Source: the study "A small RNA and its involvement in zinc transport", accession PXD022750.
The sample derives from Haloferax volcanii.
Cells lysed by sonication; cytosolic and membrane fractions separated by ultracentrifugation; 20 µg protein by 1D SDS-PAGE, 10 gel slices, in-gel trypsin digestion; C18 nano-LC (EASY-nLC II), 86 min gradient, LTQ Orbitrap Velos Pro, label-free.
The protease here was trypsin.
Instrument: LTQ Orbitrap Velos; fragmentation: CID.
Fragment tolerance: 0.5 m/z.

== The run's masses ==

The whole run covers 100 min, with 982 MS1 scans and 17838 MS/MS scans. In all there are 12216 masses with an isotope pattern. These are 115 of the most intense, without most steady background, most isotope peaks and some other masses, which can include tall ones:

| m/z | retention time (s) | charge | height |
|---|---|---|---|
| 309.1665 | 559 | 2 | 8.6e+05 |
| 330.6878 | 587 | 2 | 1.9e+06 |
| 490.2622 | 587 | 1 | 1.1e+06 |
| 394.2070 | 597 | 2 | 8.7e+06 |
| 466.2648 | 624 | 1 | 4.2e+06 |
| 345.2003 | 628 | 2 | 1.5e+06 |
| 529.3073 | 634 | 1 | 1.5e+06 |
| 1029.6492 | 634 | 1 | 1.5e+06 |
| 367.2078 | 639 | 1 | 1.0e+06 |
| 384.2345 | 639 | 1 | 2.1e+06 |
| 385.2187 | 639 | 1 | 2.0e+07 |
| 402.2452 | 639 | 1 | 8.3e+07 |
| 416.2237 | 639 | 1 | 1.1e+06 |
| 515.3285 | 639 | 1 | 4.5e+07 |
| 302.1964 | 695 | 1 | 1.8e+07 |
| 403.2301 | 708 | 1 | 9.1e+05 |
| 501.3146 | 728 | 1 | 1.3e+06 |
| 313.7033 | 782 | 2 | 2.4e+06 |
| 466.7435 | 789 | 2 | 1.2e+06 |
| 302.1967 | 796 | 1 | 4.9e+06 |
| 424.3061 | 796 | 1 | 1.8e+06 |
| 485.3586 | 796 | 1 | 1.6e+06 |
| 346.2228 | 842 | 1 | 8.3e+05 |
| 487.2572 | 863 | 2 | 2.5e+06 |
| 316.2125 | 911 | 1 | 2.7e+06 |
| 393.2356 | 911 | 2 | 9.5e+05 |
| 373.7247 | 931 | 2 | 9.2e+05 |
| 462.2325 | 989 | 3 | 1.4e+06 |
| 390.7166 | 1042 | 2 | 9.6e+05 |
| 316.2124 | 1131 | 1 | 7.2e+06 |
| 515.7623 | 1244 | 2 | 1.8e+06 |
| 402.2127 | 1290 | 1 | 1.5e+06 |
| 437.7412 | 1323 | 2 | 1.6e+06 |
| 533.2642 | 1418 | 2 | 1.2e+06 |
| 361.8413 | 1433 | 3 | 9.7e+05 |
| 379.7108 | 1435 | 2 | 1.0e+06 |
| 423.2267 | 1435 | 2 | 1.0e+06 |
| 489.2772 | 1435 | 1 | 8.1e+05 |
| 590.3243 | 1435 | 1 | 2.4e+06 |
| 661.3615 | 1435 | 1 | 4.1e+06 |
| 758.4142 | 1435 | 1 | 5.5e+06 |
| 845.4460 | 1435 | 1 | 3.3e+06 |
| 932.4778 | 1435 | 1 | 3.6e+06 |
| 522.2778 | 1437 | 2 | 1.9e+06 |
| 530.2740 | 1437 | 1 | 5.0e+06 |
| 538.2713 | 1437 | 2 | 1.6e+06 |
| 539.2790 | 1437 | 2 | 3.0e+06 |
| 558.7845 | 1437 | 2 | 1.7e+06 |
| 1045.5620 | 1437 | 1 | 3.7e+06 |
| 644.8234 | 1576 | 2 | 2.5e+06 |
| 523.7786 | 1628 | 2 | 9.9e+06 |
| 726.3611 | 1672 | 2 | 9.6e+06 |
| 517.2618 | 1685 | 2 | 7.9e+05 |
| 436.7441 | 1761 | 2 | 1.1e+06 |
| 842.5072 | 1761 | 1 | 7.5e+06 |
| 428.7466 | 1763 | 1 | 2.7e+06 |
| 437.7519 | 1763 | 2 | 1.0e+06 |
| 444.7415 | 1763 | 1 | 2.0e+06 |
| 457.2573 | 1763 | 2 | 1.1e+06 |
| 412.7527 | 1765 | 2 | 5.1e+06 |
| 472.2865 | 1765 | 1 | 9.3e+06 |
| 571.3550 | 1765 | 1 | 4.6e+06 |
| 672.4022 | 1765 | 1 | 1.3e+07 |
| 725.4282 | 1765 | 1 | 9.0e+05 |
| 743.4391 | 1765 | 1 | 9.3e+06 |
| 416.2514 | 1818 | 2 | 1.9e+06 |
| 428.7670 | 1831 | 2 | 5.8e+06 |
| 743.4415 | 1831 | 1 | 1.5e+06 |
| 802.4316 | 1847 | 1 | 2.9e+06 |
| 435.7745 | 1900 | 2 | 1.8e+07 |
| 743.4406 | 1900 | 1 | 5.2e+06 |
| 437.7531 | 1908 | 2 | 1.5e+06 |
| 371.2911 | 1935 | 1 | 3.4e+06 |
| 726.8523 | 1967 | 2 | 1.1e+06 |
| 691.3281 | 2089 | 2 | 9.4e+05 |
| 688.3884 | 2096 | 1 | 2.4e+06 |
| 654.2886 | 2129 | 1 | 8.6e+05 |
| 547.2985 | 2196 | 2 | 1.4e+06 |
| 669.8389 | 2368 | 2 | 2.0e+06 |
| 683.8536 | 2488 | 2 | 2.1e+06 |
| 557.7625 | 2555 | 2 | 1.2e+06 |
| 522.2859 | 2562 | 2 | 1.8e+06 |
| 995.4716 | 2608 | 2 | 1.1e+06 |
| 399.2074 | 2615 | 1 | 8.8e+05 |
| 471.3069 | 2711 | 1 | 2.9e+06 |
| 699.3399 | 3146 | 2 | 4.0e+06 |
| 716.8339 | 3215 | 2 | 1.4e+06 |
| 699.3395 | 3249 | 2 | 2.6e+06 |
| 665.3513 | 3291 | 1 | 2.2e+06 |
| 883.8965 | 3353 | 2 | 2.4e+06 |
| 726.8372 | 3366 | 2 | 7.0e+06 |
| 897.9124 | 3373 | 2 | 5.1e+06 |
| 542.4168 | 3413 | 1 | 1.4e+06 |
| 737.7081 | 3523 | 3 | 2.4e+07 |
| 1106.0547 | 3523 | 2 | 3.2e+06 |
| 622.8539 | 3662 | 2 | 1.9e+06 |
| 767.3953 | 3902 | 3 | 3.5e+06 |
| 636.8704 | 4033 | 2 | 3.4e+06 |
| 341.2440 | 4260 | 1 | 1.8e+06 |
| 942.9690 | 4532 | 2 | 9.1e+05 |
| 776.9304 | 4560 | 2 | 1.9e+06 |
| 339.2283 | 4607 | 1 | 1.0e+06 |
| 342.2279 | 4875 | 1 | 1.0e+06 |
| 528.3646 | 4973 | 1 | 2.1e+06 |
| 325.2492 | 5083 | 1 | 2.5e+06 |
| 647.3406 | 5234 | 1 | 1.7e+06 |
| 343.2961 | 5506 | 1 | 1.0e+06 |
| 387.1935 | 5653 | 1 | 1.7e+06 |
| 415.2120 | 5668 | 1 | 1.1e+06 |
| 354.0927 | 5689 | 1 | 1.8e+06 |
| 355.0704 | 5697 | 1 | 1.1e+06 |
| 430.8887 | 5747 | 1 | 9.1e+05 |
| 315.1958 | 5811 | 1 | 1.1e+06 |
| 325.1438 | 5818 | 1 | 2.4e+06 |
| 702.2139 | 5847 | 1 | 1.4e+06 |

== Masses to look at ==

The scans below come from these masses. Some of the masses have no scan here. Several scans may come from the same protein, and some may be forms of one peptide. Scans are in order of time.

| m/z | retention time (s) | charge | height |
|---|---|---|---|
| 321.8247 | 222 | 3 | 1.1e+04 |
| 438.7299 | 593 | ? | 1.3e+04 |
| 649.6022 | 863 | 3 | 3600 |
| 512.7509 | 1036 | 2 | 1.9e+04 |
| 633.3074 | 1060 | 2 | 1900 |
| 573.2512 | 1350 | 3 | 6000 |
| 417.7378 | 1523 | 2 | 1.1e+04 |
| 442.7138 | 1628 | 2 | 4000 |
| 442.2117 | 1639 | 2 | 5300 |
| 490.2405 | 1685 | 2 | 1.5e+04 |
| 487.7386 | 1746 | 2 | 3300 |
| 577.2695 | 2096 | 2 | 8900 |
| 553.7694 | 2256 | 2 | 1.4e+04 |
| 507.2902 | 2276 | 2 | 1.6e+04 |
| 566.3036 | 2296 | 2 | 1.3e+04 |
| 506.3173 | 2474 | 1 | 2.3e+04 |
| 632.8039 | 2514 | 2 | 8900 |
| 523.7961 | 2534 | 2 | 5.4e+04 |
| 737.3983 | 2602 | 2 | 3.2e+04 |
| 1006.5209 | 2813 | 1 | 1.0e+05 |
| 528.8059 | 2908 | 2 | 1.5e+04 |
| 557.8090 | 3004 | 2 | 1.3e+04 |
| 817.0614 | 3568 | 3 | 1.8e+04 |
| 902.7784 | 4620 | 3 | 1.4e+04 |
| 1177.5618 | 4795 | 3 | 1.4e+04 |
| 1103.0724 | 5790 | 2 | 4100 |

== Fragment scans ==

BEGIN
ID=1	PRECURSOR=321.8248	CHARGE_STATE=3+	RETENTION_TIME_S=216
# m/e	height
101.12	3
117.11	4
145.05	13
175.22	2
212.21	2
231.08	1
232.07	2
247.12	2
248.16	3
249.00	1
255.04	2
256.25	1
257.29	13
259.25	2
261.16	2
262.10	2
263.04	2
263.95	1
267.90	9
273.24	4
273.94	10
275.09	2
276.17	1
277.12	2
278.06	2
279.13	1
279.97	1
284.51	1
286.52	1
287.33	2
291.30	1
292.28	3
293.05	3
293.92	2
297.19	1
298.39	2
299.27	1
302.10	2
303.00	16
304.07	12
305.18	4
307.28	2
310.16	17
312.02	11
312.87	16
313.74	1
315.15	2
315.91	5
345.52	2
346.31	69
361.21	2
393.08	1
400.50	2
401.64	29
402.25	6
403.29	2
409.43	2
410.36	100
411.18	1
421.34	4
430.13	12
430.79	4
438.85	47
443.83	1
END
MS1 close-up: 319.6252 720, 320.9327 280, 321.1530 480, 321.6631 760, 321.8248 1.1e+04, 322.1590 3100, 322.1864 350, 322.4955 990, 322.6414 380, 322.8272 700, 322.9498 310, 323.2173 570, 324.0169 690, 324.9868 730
Annotation:
y4++ 259.25
y5++ 303.00
y6++ 346.31
y7++ 410.36
y7+++ 273.94
y8++ 438.85
b2 145.05
b3 273.24
a2 117.11
Assignment: SGQSSRGER (99%)

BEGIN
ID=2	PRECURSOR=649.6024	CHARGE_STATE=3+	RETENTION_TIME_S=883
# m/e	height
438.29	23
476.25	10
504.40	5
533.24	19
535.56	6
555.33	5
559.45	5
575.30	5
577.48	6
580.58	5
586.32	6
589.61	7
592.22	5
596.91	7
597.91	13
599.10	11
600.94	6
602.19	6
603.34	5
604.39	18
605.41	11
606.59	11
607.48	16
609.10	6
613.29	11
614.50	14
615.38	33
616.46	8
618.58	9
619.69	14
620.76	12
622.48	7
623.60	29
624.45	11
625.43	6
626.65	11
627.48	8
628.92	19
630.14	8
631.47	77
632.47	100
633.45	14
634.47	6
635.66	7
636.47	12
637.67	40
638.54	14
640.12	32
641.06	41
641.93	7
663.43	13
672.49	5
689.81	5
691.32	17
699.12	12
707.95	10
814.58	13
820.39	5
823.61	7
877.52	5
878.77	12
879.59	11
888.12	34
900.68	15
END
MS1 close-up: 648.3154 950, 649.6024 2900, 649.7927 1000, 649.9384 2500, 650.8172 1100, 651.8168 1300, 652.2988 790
Annotation:
y4 476.25
y5 533.24
y6 604.39
y7 691.32
y8 820.39
y9 877.52
y13++ 640.12
y18++ 888.12
b13++ 628.92
b14++ 672.49
b15++ 707.95
b19++ 900.68
b14-H2O++ 663.43
b17++ or y17-H2O++ 814.58
Assignment: TAEDGGHATETGESAGRGDE (99%)

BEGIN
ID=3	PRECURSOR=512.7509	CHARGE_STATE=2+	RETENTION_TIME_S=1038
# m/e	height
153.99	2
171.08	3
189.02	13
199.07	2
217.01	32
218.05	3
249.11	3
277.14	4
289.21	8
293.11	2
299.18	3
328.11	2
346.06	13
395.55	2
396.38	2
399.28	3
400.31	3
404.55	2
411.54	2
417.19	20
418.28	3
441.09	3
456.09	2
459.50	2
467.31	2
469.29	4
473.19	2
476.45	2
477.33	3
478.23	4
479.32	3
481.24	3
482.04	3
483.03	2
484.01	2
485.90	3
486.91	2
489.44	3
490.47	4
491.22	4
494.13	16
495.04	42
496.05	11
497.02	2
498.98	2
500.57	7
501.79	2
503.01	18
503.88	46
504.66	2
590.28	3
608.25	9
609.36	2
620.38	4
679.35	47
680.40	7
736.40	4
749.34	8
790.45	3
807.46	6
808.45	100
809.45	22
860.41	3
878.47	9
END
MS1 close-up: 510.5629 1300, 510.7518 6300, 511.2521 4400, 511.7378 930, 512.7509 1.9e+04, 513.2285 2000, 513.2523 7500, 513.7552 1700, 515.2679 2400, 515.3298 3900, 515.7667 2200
Annotation:
y3 289.21
y4 417.19
y6 679.35
y7 808.45
b2 217.01
b3 346.06
b5 608.25
b6 736.40
b7 807.46
b8 878.47
b2-H2O 199.07
b3-H2O 328.11
b4-H2O 491.22
b5-H2O 590.28
b8-H2O 860.41
a2 189.02
p-H2O++ 503.88
y4 isotope 418.28
b5 isotope 609.36
y6 isotope 680.40
y7 isotope 809.45
Assignment: SEEYVQAAK (99%)

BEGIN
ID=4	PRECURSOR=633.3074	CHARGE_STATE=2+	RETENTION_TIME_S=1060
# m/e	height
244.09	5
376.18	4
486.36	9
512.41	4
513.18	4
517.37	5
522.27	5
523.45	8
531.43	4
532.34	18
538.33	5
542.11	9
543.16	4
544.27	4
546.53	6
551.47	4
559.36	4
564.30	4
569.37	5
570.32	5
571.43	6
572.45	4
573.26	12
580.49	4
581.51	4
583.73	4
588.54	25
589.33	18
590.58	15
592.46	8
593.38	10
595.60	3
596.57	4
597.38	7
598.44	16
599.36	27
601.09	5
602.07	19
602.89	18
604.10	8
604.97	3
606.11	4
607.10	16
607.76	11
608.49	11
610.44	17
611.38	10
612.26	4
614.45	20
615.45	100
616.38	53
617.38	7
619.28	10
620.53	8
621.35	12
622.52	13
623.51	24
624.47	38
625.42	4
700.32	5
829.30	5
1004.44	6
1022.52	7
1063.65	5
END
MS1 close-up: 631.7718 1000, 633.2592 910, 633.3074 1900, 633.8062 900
Annotation:
y2 244.09
y5 542.11
y7 700.32
y8 829.30
y10 1063.65
y10++ 532.34
b10 1022.52
b10-H2O 1004.44
a5 538.33
p-H2O++ 624.47
y5 isotope 543.16
Assignment: TTSM(+15.99)EGTGQLPK (90%)

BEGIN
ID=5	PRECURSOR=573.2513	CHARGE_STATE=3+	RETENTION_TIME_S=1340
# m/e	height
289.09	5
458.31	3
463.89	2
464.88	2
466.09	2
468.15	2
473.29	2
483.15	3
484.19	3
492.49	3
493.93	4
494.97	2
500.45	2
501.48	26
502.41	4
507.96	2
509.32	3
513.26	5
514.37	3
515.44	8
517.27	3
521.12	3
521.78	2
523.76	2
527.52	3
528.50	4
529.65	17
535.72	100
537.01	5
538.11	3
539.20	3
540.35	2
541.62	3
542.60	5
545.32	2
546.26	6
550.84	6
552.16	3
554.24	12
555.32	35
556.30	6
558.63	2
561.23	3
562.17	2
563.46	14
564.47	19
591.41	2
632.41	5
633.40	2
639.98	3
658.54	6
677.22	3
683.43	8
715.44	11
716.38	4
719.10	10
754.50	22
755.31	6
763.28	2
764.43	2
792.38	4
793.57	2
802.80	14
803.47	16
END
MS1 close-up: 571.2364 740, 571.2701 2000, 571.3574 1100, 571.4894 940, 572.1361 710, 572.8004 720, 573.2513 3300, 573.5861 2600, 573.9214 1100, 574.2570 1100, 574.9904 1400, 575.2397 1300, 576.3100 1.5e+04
Annotation:
y6 677.22
y7 792.38
y12++ 683.43
y13++ 719.10
y14++ 754.50
y15++ 802.80
y15+++ 535.72
b14++ 715.44
y7 isotope 793.57
Assignment: IPAASGEHYDTGDDNR (99%)

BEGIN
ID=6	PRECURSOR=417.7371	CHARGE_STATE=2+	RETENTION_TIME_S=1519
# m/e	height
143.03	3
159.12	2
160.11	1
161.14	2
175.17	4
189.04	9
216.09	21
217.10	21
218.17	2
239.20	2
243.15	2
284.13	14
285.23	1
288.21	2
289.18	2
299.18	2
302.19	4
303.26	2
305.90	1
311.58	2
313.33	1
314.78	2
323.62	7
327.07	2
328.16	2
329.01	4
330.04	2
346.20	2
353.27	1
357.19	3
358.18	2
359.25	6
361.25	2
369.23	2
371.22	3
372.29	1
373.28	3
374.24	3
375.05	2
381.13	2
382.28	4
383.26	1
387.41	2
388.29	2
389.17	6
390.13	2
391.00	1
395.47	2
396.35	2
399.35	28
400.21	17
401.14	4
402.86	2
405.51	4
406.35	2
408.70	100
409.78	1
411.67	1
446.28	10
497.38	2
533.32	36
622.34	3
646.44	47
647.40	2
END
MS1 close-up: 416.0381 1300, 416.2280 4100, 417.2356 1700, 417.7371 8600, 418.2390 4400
Annotation:
y1 175.17
y2 288.21
y3 359.25
y4 446.28
y5 533.32
y6 646.44
y7++ 374.24
b2 189.04
b3 302.19
b4 389.17
b3-H2O 284.13
b4-H2O 371.22
a2 161.14
p-H2O++ 408.70
b4 isotope 390.13
y6 isotope 647.40
Assignment: STLSSALR (99%)

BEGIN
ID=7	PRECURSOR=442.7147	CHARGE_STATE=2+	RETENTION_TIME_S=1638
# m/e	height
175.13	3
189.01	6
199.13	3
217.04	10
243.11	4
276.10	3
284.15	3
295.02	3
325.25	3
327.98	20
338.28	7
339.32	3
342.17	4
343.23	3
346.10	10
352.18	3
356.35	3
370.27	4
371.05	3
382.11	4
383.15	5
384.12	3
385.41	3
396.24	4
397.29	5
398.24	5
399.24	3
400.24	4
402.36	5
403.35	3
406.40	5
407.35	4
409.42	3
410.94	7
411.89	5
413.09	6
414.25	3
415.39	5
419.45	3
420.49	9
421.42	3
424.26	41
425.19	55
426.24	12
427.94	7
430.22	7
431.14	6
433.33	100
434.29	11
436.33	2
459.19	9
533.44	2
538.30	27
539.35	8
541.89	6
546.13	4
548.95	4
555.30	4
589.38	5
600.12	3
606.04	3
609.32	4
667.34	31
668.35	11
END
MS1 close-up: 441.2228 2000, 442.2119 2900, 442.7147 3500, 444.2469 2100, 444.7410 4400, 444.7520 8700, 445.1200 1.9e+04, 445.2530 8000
Annotation:
y1 175.13
y3 425.19
y4 538.30
y5 667.34
b2 217.04
b3 346.10
b4 459.19
b5 546.13
b2-H2O 199.13
b3-H2O 327.98
p-H2O++ 433.33
y3 isotope 426.24
y4 isotope 539.35
y5 isotope 668.35
Assignment: DTELSYR as its M+1 isotope (98%)

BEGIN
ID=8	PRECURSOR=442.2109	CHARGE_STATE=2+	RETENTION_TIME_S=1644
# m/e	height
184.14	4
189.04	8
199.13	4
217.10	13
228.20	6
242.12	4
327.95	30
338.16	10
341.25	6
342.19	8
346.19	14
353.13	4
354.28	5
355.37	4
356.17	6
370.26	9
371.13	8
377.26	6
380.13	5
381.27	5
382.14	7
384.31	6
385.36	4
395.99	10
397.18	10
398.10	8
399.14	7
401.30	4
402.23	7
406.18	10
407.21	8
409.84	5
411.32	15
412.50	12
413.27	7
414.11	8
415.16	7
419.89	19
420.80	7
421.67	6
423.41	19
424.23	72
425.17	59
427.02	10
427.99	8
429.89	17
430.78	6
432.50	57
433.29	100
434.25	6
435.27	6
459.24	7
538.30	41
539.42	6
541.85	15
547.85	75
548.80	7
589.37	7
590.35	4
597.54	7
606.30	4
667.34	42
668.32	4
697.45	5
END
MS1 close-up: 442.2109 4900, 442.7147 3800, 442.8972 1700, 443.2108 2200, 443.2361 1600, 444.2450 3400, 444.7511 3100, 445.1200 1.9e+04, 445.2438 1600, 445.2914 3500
Annotation:
y2 338.16
y4 538.30
y5 667.34
b2 217.10
b3 346.19
b4 459.24
b2-H2O 199.13
a2 189.04
p-H2O++ 433.29
y4 isotope 539.42
y5 isotope 668.32
Assignment: DTELSYR (99%)

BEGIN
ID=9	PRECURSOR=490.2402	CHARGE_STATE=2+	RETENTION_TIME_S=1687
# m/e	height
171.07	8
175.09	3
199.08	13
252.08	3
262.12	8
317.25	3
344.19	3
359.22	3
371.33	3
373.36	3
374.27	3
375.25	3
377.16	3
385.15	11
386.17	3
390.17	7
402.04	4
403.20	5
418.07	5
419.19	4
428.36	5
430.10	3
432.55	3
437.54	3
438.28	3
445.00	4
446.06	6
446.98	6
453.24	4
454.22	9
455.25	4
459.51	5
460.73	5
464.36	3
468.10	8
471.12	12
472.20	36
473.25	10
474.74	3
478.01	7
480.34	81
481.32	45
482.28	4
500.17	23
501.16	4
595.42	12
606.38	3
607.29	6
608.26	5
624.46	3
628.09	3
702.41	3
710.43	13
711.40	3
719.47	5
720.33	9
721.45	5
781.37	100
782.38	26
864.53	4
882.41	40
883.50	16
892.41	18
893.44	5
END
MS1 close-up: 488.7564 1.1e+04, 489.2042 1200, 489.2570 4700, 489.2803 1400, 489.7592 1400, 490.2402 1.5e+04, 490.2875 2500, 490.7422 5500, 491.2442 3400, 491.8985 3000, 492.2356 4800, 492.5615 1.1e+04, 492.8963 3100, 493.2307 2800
Annotation:
y3 317.25
y4 480.34
y5 595.42
y6 710.43
y7 781.37
y8 882.41
b2 199.08
b4 385.15
b5 500.17
b7 720.33
b3-H2O 252.08
a2 171.07
a5 472.20
b4 isotope 386.17
b5 isotope 501.16
y6 isotope 711.40
b7 isotope 721.45
y7 isotope 782.38
y8 isotope 883.50
Assignment: PTADDYGIK (99%)

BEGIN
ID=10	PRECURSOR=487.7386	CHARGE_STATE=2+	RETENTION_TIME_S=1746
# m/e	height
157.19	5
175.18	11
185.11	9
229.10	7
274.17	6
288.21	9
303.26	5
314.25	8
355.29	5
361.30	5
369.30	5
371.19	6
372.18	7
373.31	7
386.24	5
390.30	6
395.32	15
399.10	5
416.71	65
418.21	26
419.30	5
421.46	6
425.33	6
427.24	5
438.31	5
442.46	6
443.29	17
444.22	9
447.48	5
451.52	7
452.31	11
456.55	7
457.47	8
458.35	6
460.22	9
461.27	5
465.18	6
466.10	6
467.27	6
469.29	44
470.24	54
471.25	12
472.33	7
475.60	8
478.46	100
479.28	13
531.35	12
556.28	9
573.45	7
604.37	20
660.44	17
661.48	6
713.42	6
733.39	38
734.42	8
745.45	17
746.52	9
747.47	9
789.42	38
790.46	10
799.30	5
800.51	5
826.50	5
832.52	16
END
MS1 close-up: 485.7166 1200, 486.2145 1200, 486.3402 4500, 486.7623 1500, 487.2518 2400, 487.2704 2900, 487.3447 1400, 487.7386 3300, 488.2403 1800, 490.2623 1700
Annotation:
y1 175.18
y2 361.30
y4 604.37
y5 733.39
y6 832.52
y6++ 416.71
y7++ 452.31
b4 371.19
y1-H2O 157.19
p-H2O++ 478.46
y5 isotope 734.42
Assignment: AAVEDQWR (90%)

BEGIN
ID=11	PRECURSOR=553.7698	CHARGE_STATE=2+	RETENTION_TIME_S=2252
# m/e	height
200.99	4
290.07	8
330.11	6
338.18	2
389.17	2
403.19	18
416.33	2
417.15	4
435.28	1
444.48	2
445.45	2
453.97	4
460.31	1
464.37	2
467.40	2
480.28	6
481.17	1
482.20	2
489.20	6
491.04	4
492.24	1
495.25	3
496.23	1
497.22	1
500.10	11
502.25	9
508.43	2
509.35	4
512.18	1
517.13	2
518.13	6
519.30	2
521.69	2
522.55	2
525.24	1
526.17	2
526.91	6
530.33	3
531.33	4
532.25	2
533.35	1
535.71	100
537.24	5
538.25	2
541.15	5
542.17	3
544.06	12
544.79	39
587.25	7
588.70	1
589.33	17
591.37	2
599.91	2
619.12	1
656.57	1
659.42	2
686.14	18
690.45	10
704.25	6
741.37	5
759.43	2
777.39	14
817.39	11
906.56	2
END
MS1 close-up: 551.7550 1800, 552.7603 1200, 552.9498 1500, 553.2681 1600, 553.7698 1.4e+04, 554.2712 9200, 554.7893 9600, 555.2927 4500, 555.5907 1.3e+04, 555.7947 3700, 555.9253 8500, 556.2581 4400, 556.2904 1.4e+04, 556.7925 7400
Annotation:
y2 290.07
y3 403.19
y4 502.25
y5 589.33
y6 690.45
y7 777.39
y8 906.56
y9++ 489.20
b2 200.99
b3 330.11
b4 417.15
b5 518.13
b7 704.25
b8 817.39
y7-H2O 759.43
b5-H2O 500.10
b6-H2O 587.25
b7-H2O 686.14
p-H2O++ 544.79
b5 isotope 519.30
Assignment: (+42.01)-SAESTSVLDR (99%)

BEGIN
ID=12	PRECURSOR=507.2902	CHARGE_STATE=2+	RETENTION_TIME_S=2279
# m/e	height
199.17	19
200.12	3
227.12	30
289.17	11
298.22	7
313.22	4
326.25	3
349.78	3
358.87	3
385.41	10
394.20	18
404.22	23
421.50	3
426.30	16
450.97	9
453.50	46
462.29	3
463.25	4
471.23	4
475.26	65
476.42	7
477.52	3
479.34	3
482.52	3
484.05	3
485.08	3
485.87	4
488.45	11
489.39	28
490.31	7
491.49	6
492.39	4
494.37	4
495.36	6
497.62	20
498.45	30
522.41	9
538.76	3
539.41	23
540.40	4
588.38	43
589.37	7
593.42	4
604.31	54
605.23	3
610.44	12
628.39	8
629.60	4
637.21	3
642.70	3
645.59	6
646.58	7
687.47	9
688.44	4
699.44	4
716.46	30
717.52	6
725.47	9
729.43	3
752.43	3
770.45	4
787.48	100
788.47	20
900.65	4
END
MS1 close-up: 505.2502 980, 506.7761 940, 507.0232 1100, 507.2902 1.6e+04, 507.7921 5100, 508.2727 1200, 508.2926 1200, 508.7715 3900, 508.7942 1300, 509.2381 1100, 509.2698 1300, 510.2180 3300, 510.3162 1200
Annotation:
y3 289.17
y4 404.22
y5 475.26
y6 588.38
y7 716.46
y8 787.48
y8++ 394.20
y9++ 450.97
b2 227.12
b3 298.22
b4 426.30
b5 539.41
b6 610.44
b7 725.47
y7-NH3 699.44
y8-NH3 770.45
y8-H2O++ 385.41
b5-NH3 522.41
b6-NH3 593.42
a2 199.17
p-H2O++ 498.45
y5 isotope 476.42
b5 isotope 540.40
y6 isotope 589.37
y7 isotope 717.52
y8 isotope 788.47
Assignment: LLAQLADGGR (99%)

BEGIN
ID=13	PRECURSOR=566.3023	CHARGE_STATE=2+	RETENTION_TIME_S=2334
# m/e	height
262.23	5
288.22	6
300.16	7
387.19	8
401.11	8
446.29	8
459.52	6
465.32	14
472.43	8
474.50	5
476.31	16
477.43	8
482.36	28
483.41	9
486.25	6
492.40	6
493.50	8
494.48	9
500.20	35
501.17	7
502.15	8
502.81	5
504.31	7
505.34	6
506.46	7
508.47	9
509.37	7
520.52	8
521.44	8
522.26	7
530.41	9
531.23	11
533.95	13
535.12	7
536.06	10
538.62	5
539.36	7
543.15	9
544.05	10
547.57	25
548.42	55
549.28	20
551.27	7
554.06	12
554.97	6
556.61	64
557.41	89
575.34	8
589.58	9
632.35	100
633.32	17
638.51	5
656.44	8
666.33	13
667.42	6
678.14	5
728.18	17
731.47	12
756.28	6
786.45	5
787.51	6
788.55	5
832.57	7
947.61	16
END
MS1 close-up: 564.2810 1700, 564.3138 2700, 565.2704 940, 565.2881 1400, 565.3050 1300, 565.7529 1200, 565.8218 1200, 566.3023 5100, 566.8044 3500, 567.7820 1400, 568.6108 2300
Annotation:
y2 262.23
y4 476.31
y5 575.34
y5++ 288.22
y6 632.35
y7 731.47
y8 832.57
y9 947.61
b3 300.16
b5 500.20
b7 656.44
b5-H2O 482.36
b6-H2O 539.36
b7-H2O 638.51
b5-H2O isotope 483.41
b5 isotope 501.17
y6 isotope 633.32
Assignment: ALDTVGVDVSR (99%)

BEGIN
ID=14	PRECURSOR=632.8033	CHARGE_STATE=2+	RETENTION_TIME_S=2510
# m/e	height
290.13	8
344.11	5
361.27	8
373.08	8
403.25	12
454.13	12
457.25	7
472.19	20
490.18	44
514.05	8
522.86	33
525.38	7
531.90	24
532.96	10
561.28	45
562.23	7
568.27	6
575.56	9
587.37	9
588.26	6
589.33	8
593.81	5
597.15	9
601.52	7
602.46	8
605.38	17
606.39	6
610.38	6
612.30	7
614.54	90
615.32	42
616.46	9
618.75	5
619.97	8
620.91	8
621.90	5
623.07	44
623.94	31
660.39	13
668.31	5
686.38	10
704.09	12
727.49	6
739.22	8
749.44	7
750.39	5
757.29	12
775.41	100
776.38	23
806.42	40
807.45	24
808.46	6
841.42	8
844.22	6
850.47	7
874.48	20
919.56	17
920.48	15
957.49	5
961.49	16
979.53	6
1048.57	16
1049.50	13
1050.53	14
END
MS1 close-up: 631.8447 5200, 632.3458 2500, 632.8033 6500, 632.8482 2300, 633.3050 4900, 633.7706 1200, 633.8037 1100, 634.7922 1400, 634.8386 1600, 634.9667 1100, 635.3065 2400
Annotation:
y2 290.13
y3 403.25
y5 561.28
y6 660.39
y7 775.41
y8 874.48
y9 961.49
y10++ 531.90
y11++ 575.56
b6 605.38
b4-H2O 373.08
b5-H2O 472.19
b7-H2O 686.38
b8-H2O 757.29
b10-H2O 957.49
b5 or y4 490.18
y5 isotope 562.23
b6 isotope 606.39
y7 isotope 776.38
Assignment: DSTSVDVASLDR (99%)

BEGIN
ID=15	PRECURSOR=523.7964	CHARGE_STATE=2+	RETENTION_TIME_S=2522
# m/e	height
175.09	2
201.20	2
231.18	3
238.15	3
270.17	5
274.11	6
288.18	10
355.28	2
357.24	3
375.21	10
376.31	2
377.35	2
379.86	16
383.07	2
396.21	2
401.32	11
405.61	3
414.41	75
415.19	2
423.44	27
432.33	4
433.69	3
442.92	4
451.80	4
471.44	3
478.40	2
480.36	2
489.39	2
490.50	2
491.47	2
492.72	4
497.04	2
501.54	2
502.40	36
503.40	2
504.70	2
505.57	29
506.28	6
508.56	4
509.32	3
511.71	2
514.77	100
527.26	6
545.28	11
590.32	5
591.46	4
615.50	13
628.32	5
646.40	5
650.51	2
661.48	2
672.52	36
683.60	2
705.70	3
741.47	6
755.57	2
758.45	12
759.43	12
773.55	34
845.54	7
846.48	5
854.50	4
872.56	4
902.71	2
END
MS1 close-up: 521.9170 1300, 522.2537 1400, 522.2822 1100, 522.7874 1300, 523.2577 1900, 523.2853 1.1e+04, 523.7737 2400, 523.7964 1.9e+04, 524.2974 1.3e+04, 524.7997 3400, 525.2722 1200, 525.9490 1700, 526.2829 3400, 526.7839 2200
Annotation:
y1 175.09
y2 288.18
y3 401.32
y4 502.40
y5 615.50
y6 672.52
y7 773.55
y8++ 451.80
y9++ 480.36
b3 274.11
b4 375.21
b5 432.33
b6 545.28
b7 646.40
b8 759.43
b9 872.56
y2-H2O 270.17
y7-H2O 755.57
b4-H2O 357.24
b6-H2O 527.26
b7-H2O 628.32
b8-H2O 741.47
b9-H2O 854.50
p-H2O++ 514.77
b4 isotope 376.31
y4 isotope 503.40
Assignment: SGETGLTILR (99%)

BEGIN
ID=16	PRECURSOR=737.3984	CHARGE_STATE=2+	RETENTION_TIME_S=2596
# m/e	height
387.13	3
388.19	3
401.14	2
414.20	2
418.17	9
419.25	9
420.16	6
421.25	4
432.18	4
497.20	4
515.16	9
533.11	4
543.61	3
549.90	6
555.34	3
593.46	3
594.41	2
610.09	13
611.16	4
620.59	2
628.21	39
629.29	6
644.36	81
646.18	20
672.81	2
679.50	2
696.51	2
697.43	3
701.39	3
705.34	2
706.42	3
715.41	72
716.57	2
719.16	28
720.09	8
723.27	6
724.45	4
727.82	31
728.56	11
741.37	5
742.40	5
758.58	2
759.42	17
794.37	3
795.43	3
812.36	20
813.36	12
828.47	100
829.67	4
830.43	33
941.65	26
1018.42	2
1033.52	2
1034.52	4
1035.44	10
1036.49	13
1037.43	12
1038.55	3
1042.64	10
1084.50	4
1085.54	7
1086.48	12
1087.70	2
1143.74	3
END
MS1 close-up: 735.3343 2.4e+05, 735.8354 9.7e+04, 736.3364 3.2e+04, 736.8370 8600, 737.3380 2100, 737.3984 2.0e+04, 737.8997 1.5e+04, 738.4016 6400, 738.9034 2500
Annotation:
y6 644.36
y7 715.41
y8 828.47
y9 941.65
y10 1042.64
y11 1143.74
b4 432.18
b6 646.18
b7 759.42
b8 830.43
y7-H2O 697.43
b4-H2O 414.20
b5-H2O 515.16
b6-H2O 628.21
b7-H2O 741.37
b8-H2O 812.36
p-H2O++ 728.56
y7 isotope 716.57
y8 isotope 829.67
Assignment: DTNTTILAPTTVAR (99%)

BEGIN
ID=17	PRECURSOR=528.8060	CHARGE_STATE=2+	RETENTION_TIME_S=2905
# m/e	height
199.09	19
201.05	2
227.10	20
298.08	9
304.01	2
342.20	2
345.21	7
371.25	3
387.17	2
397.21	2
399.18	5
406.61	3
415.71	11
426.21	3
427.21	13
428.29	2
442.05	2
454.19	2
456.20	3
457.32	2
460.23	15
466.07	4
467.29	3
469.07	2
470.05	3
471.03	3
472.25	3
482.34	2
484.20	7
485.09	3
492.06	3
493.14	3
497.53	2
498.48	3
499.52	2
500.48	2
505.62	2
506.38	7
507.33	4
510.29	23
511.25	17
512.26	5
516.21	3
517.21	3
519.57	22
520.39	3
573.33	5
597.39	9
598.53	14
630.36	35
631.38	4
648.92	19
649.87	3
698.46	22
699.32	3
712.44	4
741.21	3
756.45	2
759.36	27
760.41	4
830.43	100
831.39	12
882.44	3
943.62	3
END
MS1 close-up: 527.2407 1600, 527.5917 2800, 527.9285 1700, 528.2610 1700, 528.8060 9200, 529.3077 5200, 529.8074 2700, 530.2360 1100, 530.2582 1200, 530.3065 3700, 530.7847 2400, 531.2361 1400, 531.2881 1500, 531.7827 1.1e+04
Annotation:
y3 345.21
y4 460.23
y5 573.33
y6 630.36
y7 759.36
y8 830.43
y8++ 415.71
y9++ 472.25
b2 227.10
b3 298.08
b4 427.21
b5 484.20
b6 597.39
b7 712.44
b9 882.44
a2 199.09
a4 399.18
p-H2O++ 519.57
b4 isotope 428.29
b5 isotope 485.09
y6 isotope 631.38
y7 isotope 760.41
y8 isotope 831.39
Assignment: LLAEGIDGLR (99%)

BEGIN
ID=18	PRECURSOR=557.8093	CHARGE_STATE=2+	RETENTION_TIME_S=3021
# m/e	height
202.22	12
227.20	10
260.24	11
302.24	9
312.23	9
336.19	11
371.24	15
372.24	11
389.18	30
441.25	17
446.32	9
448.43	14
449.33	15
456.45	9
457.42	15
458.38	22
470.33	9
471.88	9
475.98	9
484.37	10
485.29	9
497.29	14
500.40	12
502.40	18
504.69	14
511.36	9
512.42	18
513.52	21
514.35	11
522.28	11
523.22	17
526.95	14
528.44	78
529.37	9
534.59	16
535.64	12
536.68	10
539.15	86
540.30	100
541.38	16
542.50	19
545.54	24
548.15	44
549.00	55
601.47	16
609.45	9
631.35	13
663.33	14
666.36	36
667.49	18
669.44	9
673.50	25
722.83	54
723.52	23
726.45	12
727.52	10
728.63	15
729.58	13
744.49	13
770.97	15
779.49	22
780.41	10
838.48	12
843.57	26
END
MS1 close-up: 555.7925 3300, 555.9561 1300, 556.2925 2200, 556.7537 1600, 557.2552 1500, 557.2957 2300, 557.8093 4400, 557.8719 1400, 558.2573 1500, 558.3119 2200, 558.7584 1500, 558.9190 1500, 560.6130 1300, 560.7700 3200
Annotation:
y4 502.40
y5 631.35
y6 744.49
b4 371.24
b5 484.37
p-H2O++ 549.00
Assignment: IGAEIEDVIR (90%)

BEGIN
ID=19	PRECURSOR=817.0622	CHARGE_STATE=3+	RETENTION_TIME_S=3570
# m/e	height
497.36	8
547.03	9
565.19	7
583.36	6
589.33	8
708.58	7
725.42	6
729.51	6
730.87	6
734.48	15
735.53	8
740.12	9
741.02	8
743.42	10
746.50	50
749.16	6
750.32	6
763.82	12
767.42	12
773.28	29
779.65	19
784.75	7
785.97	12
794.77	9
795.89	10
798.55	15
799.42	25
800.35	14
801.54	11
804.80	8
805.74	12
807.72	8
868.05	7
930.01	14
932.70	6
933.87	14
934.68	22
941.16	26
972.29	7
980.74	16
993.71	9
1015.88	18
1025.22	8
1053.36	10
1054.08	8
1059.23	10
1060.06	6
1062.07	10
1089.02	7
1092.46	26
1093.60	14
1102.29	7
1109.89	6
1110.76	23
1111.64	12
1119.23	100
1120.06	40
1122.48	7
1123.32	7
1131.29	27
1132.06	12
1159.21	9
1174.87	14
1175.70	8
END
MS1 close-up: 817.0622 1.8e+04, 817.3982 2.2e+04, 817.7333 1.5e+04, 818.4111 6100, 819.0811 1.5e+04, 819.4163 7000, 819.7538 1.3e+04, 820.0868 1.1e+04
Annotation:
y5 589.33
y19++ 1025.22
b15++ 734.48
b18++ 930.01
b19++ 980.74
y9-NH3 1092.46
y9-NH3 isotope 1093.60
Assignment: EVVADIVRDGVAGGEFDETDPEK as its M+2 isotope (50%)

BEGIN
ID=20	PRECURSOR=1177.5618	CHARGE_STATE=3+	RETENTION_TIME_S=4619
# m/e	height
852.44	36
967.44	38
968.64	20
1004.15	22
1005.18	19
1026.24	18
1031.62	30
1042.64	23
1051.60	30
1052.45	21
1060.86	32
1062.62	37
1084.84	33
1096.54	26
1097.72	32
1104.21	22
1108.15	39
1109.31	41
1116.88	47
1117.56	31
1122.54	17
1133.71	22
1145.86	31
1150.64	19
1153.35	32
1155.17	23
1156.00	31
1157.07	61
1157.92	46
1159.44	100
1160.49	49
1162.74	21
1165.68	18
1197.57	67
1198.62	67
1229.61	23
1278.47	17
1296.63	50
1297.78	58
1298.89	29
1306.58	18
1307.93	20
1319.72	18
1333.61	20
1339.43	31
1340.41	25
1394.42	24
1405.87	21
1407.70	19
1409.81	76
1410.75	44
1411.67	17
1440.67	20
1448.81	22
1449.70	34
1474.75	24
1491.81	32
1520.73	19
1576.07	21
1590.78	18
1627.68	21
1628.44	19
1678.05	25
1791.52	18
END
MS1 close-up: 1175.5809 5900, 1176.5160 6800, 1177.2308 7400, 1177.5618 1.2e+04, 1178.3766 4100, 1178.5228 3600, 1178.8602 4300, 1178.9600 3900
Annotation:
y7 852.44
y8 967.44
y9 1096.54
y10 1197.57
y11 1296.63
y12 1409.81
y19++ 1062.62
b9 1031.62
b11 1159.44
b12 1306.58
b15 1590.78
b19++ 1004.15
b20++ 1060.86
b21++ 1116.88
b25++ 1339.43
b30++ 1627.68
b31++ 1678.05
b20-H2O++ 1051.60
y8 isotope 968.64
b11 isotope 1160.49
y12 isotope 1410.75
Assignment: GYPVLKEEDGAM(+15.99)VGQAEDTIIVTEDGYENLTR as its M+2 isotope (85%); or GYPVLKEEDGAM(+15.99)VGQ(+0.98)AEDTIIVTEDGYENLTR as its M+1 isotope (5%)

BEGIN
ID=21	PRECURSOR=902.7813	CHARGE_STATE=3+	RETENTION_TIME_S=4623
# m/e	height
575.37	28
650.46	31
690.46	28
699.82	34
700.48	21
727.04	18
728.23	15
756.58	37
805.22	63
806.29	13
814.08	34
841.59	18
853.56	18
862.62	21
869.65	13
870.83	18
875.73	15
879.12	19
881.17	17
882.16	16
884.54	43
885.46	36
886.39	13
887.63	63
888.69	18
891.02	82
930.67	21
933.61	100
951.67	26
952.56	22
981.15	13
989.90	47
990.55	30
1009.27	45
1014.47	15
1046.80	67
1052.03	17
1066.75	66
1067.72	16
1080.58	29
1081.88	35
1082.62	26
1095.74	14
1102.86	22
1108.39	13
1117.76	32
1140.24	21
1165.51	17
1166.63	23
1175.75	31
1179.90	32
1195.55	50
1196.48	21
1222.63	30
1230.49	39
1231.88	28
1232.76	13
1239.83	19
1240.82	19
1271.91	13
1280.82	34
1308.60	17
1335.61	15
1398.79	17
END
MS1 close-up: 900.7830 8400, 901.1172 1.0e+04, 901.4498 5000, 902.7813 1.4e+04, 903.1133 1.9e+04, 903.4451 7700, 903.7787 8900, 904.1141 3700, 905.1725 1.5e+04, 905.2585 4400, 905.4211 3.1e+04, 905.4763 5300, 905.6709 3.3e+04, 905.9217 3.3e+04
Annotation:
y5 575.37
y6 690.46
y7 805.22
y8 933.61
y9 1080.58
y10 1195.55
y11 1308.60
y20++ 1140.24
y21++ 1175.75
b12++ 650.46
b13 1398.79
b13++ 699.82
b14++ 756.58
b15++ 814.08
b16++ 887.63
b17++ 951.67
b18++ 1009.27
b19++ 1066.75
b21++ 1179.90
b22++ 1230.49
b23++ 1280.82
y7 isotope 806.29
y10 isotope 1196.48
Assignment: DQLASFRPVDLGVLDFQDDPETTK (99%)

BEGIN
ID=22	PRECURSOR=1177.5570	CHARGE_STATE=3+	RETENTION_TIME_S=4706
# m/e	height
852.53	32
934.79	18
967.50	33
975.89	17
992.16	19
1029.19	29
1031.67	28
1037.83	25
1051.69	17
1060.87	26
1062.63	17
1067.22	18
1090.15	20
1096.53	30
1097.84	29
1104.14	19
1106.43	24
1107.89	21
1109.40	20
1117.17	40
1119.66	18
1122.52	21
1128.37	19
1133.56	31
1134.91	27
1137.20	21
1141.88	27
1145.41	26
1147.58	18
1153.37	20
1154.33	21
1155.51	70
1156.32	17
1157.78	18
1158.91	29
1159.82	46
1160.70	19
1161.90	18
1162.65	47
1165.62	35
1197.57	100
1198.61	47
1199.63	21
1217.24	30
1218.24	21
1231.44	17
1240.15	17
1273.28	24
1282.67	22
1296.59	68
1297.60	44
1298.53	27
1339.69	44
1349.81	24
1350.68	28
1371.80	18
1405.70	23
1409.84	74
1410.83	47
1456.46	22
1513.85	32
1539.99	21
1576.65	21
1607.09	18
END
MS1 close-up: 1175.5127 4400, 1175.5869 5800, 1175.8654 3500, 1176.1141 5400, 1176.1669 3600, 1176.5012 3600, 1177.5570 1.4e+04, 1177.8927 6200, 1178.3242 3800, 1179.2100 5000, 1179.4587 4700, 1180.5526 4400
Annotation:
y7 852.53
y8 967.50
y9 1096.53
y10 1197.57
y11 1296.59
y12 1409.84
y16++ 934.79
y19++ 1062.63
y25++ 1371.80
b9 1031.67
b11 1159.82
b13 1405.70
b20++ 1060.87
b21++ 1117.17
b23++ 1217.24
b28++ 1513.85
b11 isotope 1160.70
y10 isotope 1198.61
y11 isotope 1297.60
y12 isotope 1410.83
Assignment: GYPVLKEEDGAM(+15.99)VGQAEDTIIVTEDGYENLTR as its M+2 isotope (55%); or GYPVLKEEDGAM(+15.99)VGQ(+0.98)AEDTIIVTEDGYENLTR as its M+1 isotope (30%)

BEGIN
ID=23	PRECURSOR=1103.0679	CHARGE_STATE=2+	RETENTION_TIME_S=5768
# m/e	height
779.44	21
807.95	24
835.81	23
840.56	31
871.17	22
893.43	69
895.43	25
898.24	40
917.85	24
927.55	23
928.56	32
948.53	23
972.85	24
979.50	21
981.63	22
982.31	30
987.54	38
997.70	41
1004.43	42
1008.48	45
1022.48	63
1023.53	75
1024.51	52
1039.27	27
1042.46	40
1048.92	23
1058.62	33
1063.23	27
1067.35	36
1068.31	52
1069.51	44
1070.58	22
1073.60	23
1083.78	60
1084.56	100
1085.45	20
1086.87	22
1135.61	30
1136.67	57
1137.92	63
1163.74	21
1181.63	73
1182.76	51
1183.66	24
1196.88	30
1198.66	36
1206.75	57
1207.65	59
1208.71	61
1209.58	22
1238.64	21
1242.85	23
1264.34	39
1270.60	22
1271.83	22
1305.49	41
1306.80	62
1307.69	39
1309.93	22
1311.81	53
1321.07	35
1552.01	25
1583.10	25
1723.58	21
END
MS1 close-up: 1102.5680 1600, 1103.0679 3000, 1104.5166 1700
Annotation:
y9 893.43
y10 1022.48
y11 1135.61
y12 1206.75
y13 1305.49
y21++ 1073.60
b9 898.24
b10 997.70
b12 1181.63
y8-NH3 779.44
b10-H2O 979.50
b12-H2O 1163.74
b12 isotope 1182.76
Assignment: GVELEVGDVVAIEPFATDGTGK as its M+2 isotope (90%)

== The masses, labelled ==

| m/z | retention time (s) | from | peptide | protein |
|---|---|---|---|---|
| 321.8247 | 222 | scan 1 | SGQSSRGER | HRNR of Homo sapiens, a contaminant |
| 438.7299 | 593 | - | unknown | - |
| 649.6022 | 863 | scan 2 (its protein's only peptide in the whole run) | TAEDGGHATETGESAGRGDE | hutU (rests on one peptide) |
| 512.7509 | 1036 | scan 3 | SEEYVQAAK | ABC transporter permease (A0A8T5CIK8) |
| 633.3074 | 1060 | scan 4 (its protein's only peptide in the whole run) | TTSM(+15.99)EGTGQLPK | serS (rests on one peptide) |
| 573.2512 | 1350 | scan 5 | IPAASGEHYDTGDDNR | ABC transporter permease (A0A6C0USN4) |
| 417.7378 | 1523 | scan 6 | STLSSALR | ABC transporter permease (A0A6C0USN4) |
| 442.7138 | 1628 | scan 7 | DTELSYR as its M+1 isotope | ABC transporter permease (A0A6C0USN4) |
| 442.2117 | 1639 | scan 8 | DTELSYR | ABC transporter permease (A0A6C0USN4) |
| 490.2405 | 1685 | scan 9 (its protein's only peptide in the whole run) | PTADDYGIK | IclR family transcriptional regulator (A0A8T5CRL1) (rests on one peptide) |
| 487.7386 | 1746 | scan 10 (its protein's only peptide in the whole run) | AAVEDQWR | MBL fold metallo-hydrolase (A0A6C0UTS0) (rests on one peptide) |
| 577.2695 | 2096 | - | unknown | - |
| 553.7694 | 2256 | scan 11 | (+42.01)-SAESTSVLDR | ABC transporter permease (A0A8T5CIK8) |
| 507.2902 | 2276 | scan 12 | LLAQLADGGR | protein-L-isoaspartate(D-aspartate) O-methyltransferase (A0A8T5CAG8) |
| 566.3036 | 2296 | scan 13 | ALDTVGVDVSR | ABC transporter permease (A0A6C0USN4) |
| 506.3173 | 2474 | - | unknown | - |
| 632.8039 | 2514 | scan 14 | DSTSVDVASLDR | Hydantoin racemase (A0A8T5C597) |
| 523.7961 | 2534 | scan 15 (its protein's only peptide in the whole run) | SGETGLTILR | hisH (rests on one peptide) |
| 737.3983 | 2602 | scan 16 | DTNTTILAPTTVAR | protein-L-isoaspartate(D-aspartate) O-methyltransferase (A0A8T5CAG8) |
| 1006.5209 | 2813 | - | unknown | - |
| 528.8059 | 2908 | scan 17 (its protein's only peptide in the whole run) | LLAEGIDGLR | npdG (rests on one peptide) |
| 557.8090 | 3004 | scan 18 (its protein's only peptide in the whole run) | IGAEIEDVIR | map (rests on one peptide) |
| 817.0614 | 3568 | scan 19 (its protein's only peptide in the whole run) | EVVADIVRDGVAGGEFDETDPEK as its M+2 isotope (only a guess) | TetR/AcrR family transcriptional regulator (A0A8T5CEM7), if the peptide is right (rests on one peptide) |
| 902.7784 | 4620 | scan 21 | DQLASFRPVDLGVLDFQDDPETTK | Hydantoin racemase (A0A8T5C597) |
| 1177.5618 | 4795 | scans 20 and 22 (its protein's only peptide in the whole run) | GYPVLKEEDGAM(+15.99)VGQAEDTIIVTEDGYENLTR as its M+2 isotope | map (rests on one peptide) |
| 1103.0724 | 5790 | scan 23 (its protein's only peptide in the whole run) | GVELEVGDVVAIEPFATDGTGK as its M+2 isotope | map (rests on one peptide) |

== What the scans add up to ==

- Scans 3 and 11: 2 peptides of ABC transporter permease (JK351_03130, A0A8T5CIK8). These scans cover residues 2-11 and 188-196 of its 299 residues.
- Scans 5, 6, 7, 8 and 13: 4 peptides of ABC transporter permease (FQA18_13385, A0A6C0USN4). These scans cover residues 11-17, 54-61, 236-246 and 352-367 of its 367 residues.
- Scans 12 and 16: 2 peptides of protein-L-isoaspartate(D-aspartate) O-methyltransferase (JK351_07180, A0A8T5CAG8). These scans cover residues 52-65 and 159-168 of its 244 residues.
- Scans 14 and 21: 2 peptides of Hydantoin racemase (JK351_17775, A0A8T5C597). These scans cover residues 29-40 and 137-160 of its 260 residues.
- Scans 18, 20, 22 and 23: 3 peptides of Methionine aminopeptidase (map, A0A6C0V0P9). These scans cover residues 137-146, 180-201 and 265-296 of its 296 residues.